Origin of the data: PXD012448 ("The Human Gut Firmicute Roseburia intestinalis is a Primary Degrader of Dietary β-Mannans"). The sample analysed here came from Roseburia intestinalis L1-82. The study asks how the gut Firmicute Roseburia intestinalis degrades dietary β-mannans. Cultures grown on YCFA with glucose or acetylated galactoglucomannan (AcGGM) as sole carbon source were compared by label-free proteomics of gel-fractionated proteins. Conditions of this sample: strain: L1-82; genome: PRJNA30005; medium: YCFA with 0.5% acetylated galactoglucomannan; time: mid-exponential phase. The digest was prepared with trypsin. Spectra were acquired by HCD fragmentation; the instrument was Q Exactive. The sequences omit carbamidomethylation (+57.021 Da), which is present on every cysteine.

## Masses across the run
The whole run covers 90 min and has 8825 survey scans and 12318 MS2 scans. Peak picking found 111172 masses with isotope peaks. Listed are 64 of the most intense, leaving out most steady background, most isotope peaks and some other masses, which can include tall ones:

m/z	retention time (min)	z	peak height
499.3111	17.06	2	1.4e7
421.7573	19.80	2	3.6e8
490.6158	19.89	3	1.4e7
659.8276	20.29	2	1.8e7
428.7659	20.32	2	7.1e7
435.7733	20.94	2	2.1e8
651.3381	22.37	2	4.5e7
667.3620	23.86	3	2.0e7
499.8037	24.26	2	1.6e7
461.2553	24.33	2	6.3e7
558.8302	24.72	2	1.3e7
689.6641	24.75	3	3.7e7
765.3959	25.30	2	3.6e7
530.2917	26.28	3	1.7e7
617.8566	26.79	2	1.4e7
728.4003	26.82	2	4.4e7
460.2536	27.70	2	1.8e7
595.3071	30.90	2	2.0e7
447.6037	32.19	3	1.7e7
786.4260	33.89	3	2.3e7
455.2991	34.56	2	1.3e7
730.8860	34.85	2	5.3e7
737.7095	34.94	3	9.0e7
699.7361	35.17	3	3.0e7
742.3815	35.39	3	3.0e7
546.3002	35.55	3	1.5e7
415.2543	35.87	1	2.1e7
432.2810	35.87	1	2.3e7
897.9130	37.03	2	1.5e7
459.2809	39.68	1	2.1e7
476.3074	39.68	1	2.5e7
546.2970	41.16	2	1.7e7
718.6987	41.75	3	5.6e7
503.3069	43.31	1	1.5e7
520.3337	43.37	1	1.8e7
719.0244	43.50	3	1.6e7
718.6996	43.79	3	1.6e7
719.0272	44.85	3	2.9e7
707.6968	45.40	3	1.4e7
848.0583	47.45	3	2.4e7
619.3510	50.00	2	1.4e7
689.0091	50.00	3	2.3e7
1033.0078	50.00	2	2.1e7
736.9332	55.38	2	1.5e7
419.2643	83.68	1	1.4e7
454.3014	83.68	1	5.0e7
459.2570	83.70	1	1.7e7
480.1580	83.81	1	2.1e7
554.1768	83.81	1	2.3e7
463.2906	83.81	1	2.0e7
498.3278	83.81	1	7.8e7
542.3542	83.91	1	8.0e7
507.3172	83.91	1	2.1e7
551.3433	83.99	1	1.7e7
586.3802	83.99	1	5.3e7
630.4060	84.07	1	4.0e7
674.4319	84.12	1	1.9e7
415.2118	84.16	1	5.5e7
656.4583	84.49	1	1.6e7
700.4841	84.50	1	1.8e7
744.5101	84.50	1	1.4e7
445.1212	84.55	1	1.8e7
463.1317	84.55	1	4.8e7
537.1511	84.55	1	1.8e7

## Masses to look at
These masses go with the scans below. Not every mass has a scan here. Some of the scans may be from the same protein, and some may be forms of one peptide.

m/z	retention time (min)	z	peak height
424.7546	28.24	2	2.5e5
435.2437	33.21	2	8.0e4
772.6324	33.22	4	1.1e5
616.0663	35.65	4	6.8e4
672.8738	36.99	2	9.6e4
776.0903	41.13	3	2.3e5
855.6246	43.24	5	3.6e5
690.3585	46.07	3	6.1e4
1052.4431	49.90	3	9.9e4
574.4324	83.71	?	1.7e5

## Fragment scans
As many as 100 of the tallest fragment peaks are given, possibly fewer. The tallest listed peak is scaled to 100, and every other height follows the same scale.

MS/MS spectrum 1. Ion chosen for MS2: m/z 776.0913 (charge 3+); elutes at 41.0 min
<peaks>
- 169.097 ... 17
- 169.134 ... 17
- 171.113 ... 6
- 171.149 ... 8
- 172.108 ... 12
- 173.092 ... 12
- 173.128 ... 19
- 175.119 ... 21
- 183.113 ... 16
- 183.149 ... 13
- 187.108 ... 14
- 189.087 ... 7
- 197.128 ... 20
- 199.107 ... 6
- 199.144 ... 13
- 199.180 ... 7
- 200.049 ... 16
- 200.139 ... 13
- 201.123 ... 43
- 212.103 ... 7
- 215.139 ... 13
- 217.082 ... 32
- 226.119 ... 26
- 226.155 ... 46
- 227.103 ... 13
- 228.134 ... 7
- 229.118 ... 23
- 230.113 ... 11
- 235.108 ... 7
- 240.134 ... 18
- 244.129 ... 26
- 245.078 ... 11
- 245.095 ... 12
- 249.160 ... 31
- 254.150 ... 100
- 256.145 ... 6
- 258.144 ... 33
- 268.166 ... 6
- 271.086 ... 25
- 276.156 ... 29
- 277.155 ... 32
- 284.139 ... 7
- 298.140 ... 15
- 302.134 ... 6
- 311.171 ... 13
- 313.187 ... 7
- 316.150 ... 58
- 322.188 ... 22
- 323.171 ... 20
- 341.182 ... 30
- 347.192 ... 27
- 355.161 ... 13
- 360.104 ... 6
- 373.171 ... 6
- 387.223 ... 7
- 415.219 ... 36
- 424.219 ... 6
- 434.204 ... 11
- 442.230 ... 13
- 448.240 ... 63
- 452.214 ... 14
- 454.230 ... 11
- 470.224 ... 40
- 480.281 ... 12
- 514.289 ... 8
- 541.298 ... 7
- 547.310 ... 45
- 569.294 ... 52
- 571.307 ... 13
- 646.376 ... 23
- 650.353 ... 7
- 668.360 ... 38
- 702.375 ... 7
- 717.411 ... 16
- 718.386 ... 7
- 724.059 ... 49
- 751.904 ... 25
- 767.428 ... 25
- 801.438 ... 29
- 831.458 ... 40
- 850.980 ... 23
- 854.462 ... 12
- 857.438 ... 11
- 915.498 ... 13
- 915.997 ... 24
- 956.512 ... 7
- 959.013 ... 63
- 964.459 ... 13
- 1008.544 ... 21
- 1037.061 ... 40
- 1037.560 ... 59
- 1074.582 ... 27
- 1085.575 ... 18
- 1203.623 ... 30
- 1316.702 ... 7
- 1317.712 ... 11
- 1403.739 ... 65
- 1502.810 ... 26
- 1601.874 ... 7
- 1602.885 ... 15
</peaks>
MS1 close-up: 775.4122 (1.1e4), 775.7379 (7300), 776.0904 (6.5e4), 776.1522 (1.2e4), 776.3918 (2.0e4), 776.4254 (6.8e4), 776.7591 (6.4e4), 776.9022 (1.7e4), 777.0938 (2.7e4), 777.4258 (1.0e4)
Call: GVPGVSEVVVSLEDKNAVVTAEK
Match probability: 0.99
Next best: none
From: Copper-exporting P-type ATPase (ROSINTL182_08612, C7GFA7)
Fragment matches: y2 = 276.16, y3 = 347.19, y4 = 448.24, y5 = 547.31, y6 = 646.38, y7 = 717.41, y8 = 831.46, y9++ = 480.28, y10 = 1074.58, y11 = 1203.62, y12 = 1316.70, y13 = 1403.74, y13++ = 702.38, y14 = 1502.81, y14++ = 751.90, y15 = 1601.87, y15++ = 801.44, y16++ = 850.98, y17++ = 915.50, y18++ = 959.01, y19++ = 1008.54, y20++ = 1037.06, y21++ = 1085.58, y21+++ = 724.06, b3 = 254.15, b4 = 311.17, y2-H2O = 258.14, a3 = 226.16, int(VS-H2O) = 169.10, int(VP-CO) = 169.13, int(AV) = 171.11, int(VV-CO) = 171.15, int(TA) = 173.09, int(SL-CO) = 173.13, int(SL-H2O) = 183.11, int(VS) = 187.11, int(SE-CO) = 189.09, int(VP) = 197.13, int(VV) = 199.14, int(SL) = 201.12, int(SE) = 217.08, int(EV) = 229.12, int(DK) = 244.13, int(ED) = 245.08, int(VSE-H2O) = 298.14, int(TAE) = 302.13, int(VSE) = 316.15, int(PGVS) = 341.18, int(EDK-H2O) = 355.16, int(EDK) = 373.17, int(VSEV) = 415.22, int(PGVSE) = 470.22, int(PGVSEV) = 569.29, y17++ isotope = 916.00, y20++ isotope = 1037.56, y12 isotope = 1317.71

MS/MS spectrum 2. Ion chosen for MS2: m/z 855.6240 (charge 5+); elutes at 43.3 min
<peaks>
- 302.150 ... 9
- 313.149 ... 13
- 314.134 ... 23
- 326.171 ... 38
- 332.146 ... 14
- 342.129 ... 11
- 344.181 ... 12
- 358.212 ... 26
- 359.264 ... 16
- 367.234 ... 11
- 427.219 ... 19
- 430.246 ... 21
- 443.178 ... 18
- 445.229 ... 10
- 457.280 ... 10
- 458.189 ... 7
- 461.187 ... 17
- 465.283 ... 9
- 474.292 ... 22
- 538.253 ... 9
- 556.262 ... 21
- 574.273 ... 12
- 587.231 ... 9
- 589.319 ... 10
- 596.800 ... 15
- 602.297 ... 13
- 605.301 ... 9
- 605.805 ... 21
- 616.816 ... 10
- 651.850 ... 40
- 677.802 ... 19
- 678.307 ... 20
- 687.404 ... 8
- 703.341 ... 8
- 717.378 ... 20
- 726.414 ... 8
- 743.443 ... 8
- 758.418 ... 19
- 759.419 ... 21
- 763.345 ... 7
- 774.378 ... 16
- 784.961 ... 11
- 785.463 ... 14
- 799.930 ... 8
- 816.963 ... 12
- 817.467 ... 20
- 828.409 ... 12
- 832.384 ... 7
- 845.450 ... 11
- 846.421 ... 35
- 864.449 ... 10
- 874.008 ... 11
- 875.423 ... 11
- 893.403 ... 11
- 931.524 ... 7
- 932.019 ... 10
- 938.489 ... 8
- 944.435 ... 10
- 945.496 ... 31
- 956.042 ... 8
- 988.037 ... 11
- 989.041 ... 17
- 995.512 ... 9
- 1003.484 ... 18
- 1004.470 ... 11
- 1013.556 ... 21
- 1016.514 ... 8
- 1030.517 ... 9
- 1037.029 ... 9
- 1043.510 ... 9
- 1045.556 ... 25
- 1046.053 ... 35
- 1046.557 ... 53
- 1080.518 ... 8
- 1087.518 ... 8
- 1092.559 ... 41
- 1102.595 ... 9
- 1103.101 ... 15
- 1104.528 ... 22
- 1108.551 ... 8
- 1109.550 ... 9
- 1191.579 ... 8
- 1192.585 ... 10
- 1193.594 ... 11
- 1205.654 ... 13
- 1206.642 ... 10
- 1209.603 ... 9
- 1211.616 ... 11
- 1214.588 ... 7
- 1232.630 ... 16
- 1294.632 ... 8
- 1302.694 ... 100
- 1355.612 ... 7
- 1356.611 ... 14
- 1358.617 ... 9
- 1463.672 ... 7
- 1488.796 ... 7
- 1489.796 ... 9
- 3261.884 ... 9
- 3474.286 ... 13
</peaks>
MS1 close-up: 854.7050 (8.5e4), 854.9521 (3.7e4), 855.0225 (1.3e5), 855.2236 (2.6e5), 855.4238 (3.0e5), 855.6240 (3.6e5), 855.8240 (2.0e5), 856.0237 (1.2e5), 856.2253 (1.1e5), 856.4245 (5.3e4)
Call: no confident match

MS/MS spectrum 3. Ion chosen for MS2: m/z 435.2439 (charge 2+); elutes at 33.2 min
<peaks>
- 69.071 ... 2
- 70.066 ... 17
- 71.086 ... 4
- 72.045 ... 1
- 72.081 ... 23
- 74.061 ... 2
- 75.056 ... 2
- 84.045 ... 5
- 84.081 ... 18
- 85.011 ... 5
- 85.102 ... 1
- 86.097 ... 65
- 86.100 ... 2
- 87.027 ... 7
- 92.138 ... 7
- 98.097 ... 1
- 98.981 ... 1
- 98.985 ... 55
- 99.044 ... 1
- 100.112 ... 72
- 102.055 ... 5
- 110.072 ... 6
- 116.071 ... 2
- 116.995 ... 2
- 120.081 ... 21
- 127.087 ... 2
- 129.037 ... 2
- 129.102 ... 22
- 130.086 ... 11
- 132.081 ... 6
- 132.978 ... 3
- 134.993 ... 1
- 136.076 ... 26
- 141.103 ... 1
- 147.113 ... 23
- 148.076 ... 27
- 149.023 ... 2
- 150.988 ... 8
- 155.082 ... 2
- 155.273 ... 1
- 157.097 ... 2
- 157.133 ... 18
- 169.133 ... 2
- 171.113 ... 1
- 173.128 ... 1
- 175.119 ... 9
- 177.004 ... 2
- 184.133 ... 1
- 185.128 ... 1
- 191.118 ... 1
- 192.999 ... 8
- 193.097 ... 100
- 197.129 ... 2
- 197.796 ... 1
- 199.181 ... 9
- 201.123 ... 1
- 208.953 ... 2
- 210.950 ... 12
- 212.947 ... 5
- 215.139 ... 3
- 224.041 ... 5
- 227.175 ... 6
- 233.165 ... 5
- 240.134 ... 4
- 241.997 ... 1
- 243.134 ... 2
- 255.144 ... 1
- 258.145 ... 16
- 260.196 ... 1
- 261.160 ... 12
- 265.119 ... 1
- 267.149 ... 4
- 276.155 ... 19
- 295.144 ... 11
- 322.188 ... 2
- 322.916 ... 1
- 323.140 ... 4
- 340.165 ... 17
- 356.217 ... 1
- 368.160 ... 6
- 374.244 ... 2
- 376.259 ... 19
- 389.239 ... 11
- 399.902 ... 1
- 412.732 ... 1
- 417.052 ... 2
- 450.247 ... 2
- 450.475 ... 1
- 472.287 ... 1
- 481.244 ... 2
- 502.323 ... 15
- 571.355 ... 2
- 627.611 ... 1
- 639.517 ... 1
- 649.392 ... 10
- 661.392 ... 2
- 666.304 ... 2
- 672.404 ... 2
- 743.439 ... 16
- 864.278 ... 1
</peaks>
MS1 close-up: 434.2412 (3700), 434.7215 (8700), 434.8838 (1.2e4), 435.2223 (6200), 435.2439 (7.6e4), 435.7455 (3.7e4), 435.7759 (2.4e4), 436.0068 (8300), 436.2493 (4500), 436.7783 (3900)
Call: no confident match

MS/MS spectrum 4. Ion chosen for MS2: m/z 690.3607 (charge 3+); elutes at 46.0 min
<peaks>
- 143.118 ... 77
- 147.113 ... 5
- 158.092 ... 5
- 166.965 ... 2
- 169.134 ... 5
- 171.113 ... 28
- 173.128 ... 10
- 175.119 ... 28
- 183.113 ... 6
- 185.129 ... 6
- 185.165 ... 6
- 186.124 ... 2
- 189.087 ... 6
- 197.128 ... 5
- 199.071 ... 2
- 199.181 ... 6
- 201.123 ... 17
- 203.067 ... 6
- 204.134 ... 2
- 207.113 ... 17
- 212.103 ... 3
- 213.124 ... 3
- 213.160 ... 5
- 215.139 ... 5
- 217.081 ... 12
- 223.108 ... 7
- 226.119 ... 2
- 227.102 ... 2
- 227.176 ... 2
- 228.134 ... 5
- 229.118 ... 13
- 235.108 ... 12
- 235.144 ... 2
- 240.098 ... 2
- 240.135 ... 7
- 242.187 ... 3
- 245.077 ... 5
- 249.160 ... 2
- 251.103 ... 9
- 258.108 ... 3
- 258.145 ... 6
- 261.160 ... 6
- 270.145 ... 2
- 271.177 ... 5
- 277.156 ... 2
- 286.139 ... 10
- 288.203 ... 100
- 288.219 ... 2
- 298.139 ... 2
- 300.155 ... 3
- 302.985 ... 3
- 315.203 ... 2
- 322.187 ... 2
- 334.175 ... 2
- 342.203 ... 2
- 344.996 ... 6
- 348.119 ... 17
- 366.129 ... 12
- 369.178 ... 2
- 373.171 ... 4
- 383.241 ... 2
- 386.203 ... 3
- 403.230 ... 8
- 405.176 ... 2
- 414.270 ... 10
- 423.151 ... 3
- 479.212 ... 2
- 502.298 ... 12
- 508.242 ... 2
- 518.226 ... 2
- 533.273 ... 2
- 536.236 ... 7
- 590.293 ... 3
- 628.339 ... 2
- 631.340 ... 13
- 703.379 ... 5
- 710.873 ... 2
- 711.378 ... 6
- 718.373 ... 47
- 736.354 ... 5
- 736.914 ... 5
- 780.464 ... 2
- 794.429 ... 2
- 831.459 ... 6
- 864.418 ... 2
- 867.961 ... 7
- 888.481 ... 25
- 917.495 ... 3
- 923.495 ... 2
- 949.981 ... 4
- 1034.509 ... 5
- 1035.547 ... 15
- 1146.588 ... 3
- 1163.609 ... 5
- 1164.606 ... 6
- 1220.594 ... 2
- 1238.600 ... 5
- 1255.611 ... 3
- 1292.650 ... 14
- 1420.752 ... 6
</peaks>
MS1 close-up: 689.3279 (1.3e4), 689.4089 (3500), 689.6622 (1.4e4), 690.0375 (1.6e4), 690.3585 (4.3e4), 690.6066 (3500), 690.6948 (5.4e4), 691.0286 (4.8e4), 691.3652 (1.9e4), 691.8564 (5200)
Call: GIDSYIKEQFGISEVDIR
Match probability: 0.99
Next best: none
From: Mini-ribonuclease 3 (mrnC, C7GEZ3)
Fragment matches: y1 = 175.12, y2 = 288.20, y3 = 403.23, y4 = 502.30, y5 = 631.34, y6 = 718.37, y7 = 831.46, y8 = 888.48, y9 = 1035.55, y10 = 1163.61, y11 = 1292.65, y12 = 1420.75, y12++ = 710.87, y16++ = 949.98, b2 = 171.11, b3 = 286.14, b4 = 373.17, b5 = 536.24, b9 = 1034.51, b11 = 1238.60, y1-NH3 = 158.09, y2-NH3 = 271.18, y3-NH3 = 386.20, y10-NH3 = 1146.59, b5-H2O = 518.23, b11-H2O = 1220.59, a2 = 143.12, a3 = 258.15, a5 = 508.24, int(IS-CO) = 173.13, int(IS-H2O) = 183.11, int(SE-CO) = 189.09, int(SE-H2O) = 199.07, int(IS) = 201.12, int(DS) = 203.07, int(SE) = 217.08, int(SY-CO) = 223.11, int(ID) = 229.12, int(EQ-H2O) = 240.10, int(IK) = 242.19, int(YI-CO) = 249.16, int(SY) = 251.10, int(EQ) = 258.11, int(YI) = 277.16, int(DSY-H2O) = 348.12, int(DSY) = 366.13, int(EQF) = 405.18, int(IDSY) = 479.21, int(KEQF) = 533.27, y10 isotope = 1164.61

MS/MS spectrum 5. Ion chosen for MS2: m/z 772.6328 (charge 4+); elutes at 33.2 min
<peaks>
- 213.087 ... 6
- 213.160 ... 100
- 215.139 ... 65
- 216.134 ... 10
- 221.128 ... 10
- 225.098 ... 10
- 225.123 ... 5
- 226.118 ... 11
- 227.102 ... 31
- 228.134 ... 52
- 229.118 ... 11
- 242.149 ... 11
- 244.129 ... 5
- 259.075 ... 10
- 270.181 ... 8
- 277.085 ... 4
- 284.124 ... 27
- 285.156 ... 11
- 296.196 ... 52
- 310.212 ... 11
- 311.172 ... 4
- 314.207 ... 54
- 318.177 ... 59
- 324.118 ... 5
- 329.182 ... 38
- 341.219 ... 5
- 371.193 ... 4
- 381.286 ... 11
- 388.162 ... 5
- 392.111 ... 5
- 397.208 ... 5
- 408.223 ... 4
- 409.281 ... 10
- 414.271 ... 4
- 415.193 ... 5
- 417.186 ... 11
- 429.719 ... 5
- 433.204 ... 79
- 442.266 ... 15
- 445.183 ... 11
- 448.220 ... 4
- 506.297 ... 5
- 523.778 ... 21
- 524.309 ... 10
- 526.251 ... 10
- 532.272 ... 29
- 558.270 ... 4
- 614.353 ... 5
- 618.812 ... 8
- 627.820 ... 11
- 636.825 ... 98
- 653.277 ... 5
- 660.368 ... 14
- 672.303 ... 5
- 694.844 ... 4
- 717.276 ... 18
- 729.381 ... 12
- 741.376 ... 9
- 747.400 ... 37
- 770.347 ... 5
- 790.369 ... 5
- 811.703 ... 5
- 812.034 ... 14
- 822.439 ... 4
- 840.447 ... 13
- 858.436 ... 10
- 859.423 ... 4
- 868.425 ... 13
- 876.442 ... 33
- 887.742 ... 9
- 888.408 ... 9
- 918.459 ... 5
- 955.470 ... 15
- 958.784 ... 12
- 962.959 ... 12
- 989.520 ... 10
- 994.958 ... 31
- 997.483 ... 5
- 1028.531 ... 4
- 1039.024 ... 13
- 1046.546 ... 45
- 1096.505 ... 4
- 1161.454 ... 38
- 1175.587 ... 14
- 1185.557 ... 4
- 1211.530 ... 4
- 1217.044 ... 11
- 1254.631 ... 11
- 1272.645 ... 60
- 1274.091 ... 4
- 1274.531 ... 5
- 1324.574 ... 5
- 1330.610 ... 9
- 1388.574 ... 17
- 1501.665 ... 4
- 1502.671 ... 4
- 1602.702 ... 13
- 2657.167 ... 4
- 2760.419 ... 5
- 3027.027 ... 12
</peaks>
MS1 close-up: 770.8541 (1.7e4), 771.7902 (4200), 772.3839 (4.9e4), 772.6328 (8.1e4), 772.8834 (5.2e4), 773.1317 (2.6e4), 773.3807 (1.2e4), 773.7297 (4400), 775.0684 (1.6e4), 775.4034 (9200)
Call: no peptide assigned
A peptide near this m/z would explain some peaks: VLTLNLGYSHPVEM[+15.9949]EDPEGLESKVDGNK [z=4] - b2 = 213.16, b3 = 314.21, y3 = 318.18, y4 = 433.20, y5 = 532.27, y6 = 660.37, y7 = 747.40, y8 = 876.44, y9 = 989.52, y10 = 1046.55, y11 = 1175.59, y12 = 1272.65

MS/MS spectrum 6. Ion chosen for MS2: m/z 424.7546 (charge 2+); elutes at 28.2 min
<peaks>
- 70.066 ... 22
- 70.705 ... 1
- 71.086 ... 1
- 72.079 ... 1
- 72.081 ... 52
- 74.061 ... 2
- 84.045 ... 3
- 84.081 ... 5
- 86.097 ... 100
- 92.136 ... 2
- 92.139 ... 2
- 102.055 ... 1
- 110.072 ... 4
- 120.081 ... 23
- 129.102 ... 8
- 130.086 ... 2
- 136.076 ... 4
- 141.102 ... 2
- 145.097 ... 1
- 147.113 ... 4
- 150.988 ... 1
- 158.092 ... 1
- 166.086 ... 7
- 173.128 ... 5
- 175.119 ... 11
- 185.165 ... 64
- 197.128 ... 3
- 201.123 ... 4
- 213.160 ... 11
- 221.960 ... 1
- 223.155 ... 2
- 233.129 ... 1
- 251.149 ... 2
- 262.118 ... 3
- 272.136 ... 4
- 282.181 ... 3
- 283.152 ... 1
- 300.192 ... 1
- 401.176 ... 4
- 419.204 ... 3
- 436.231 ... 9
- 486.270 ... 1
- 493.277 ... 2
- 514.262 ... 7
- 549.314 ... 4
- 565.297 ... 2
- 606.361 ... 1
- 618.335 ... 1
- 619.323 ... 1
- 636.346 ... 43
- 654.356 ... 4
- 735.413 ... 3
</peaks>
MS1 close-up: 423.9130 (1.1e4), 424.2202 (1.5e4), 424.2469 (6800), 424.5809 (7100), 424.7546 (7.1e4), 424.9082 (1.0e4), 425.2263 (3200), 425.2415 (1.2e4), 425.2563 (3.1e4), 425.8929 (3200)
Call: LVSIFNR
Match probability: 0.99
Next best: none
From: Polysaccharide deacetylase (RIL182_03185, C7G735)
Fragment matches: y1 = 175.12, y3 = 436.23, y4 = 549.31, y5 = 636.35, y6 = 735.41, b2 = 213.16, b3 = 300.19, y1-NH3 = 158.09, y2-NH3 = 272.14, y3-NH3 = 419.20, y5-H2O = 618.34, y5-NH3 = 619.32, b3-H2O = 282.18, a2 = 185.17, int(SI-CO) = 173.13, int(SI) = 201.12, int(FN) = 262.12, V immonium = 72.08, L/I immonium = 86.10, F immonium = 120.08

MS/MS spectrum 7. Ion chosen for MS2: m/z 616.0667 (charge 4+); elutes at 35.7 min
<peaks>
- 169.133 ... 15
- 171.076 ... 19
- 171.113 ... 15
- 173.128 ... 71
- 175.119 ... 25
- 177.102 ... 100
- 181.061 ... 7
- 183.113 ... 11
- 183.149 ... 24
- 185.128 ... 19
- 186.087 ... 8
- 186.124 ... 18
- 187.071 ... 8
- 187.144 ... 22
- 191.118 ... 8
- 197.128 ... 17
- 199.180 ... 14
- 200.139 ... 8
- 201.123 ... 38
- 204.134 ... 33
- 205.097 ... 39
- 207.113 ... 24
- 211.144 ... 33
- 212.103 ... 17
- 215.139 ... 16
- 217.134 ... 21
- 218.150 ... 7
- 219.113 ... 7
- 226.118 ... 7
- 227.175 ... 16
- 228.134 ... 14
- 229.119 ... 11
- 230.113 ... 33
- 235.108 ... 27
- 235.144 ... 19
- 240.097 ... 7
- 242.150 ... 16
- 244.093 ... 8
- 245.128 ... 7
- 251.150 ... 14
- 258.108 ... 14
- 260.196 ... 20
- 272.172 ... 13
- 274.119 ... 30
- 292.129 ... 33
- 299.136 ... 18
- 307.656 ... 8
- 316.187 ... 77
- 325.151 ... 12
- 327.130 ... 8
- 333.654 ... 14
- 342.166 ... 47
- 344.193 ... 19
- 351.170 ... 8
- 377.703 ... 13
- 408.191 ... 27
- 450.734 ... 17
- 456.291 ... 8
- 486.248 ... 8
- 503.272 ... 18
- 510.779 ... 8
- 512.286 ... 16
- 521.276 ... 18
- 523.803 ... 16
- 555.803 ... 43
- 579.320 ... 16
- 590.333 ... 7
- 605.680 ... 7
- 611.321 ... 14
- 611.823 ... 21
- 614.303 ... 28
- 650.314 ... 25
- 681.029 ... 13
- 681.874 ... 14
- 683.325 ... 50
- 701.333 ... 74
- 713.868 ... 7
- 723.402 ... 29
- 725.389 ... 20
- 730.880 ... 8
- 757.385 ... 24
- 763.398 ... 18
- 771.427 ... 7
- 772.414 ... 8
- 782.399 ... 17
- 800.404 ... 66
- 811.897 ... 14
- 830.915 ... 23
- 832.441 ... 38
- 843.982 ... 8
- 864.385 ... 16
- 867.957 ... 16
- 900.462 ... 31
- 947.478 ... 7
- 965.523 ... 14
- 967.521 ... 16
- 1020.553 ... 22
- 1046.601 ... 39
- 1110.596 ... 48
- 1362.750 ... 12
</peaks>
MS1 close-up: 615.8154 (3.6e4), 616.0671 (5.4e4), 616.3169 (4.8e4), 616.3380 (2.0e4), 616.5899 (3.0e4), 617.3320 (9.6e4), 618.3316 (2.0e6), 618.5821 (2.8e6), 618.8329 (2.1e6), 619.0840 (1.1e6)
Call: KGNWQSVFSSTQPLHIEIGM[+15.9949]GK selected as M+1
Match probability: 0.99
Next best: none
From: tRNA (guanine-N(7)-)-methyltransferase (trmB, C7G965)
Fragment matches: y2 = 204.13, y3 = 351.17, y4 = 408.19, y5 = 521.28, y6 = 650.31, y7 = 763.40, y8 = 900.46, y8++ = 450.73, y10 = 1110.60, y10++ = 555.80, y13++ = 713.87, y14++ = 757.39, y15++ = 830.92, b2 = 186.12, b4 = 486.25, b5 = 614.30, b5++ = 307.66, b6 = 701.33, b7 = 800.40, b8 = 947.48, y4-CH4SO = 344.19, y10-CH4SO = 1046.60, y10-CH4SO++ = 523.80, y13-CH4SO++ = 681.87, y14-CH4SO++ = 725.39, b6-H2O = 683.33, b6-H2O++ = 342.17, b7-H2O = 782.40, a3 = 272.17, a7 = 772.41, p-H2O++++ = 611.32, int(PLHIE) = 590.33

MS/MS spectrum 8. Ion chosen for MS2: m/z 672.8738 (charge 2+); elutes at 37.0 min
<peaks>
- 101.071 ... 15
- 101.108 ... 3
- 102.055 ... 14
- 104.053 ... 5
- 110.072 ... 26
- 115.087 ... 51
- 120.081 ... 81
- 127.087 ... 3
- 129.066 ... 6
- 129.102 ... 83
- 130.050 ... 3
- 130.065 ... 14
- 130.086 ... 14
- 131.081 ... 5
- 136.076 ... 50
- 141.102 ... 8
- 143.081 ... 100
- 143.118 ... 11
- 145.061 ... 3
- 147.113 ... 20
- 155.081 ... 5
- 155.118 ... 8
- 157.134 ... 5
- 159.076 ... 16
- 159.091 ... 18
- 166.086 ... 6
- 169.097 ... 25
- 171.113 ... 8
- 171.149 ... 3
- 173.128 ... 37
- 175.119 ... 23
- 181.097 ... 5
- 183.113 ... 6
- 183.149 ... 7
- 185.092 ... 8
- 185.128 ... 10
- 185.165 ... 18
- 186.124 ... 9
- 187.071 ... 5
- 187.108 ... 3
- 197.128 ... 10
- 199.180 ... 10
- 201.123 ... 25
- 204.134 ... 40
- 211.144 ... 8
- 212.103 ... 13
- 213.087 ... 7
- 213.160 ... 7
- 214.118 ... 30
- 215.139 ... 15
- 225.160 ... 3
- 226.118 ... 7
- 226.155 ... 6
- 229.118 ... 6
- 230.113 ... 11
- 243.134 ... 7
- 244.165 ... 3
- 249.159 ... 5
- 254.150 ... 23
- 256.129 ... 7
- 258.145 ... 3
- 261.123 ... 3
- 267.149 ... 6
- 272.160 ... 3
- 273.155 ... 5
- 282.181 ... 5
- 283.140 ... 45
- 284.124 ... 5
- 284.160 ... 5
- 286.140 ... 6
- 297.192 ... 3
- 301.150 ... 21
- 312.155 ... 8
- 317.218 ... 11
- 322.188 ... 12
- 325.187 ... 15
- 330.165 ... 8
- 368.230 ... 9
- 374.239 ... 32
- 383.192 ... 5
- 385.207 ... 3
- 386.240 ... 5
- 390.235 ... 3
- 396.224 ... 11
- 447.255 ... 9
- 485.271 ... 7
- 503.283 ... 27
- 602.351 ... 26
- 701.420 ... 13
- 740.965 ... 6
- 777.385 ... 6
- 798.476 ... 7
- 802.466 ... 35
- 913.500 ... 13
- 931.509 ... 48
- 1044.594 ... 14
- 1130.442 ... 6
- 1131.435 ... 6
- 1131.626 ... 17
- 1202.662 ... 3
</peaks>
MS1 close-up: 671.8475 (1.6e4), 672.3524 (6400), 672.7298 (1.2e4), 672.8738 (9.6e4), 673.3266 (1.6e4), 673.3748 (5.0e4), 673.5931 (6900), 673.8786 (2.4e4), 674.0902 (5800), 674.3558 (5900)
Call: AAASIETVVEGIGK
Match probability: 0.99
Next best: none
From: Methyl-accepting chemotaxis protein IV (tap_2, C7GFZ6)
Fragment matches: y1 = 147.11, y2 = 204.13, y3 = 317.22, y4 = 374.24, y5 = 503.28, y6 = 602.35, y7 = 701.42, y8 = 802.47, y9 = 931.51, y10 = 1044.59, y11 = 1131.63, y12 = 1202.66, b2 = 143.08, b3 = 214.12, b4 = 301.15, y1-H2O = 129.10, y1-NH3 = 130.09, y2-NH3 = 187.11, y5-H2O = 485.27, y9-H2O = 913.50, b4-H2O = 283.14, b5-H2O = 396.22, a2 = 115.09, a3 = 186.12, a4 = 273.16, int(AS-CO) = 131.08, int(GI-CO) = 143.12, int(AS) = 159.08, int(GI) = 171.11, int(SI-CO) = 173.13, int(SI-H2O) = 183.11, int(EG) = 187.07, int(SI) = 201.12, int(AAS-H2O) = 212.10, int(IE-CO) = 215.14, int(VE) = 229.12, int(AAS) = 230.11, int(IE) = 243.13, int(ASI-H2O) = 254.15, int(ASI) = 272.16, int(VEG) = 286.14, int(SIE-H2O) = 312.16, int(SIE) = 330.17, int(VVEG) = 385.21, K immonium = 101.11, E immonium = 102.06

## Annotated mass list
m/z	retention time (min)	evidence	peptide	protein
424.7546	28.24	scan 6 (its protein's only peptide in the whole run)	LVSIFNR	Polysaccharide deacetylase (C7G735) (rests on one peptide)
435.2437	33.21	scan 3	unlabelled	-
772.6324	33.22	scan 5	unlabelled	-
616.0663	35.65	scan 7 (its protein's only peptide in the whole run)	KGNWQSVFSSTQPLHIEIGM[+15.9949]GK selected as M+1	trmB (rests on one peptide)
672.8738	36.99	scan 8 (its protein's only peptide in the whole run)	AAASIETVVEGIGK	Methyl-accepting chemotaxis protein IV (C7GFZ6) (rests on one peptide)
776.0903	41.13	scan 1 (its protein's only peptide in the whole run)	GVPGVSEVVVSLEDKNAVVTAEK	Copper-exporting P-type ATPase (C7GFA7) (rests on one peptide)
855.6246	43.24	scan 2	unlabelled	-
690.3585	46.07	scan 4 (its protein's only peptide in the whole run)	GIDSYIKEQFGISEVDIR	mrnC (rests on one peptide)
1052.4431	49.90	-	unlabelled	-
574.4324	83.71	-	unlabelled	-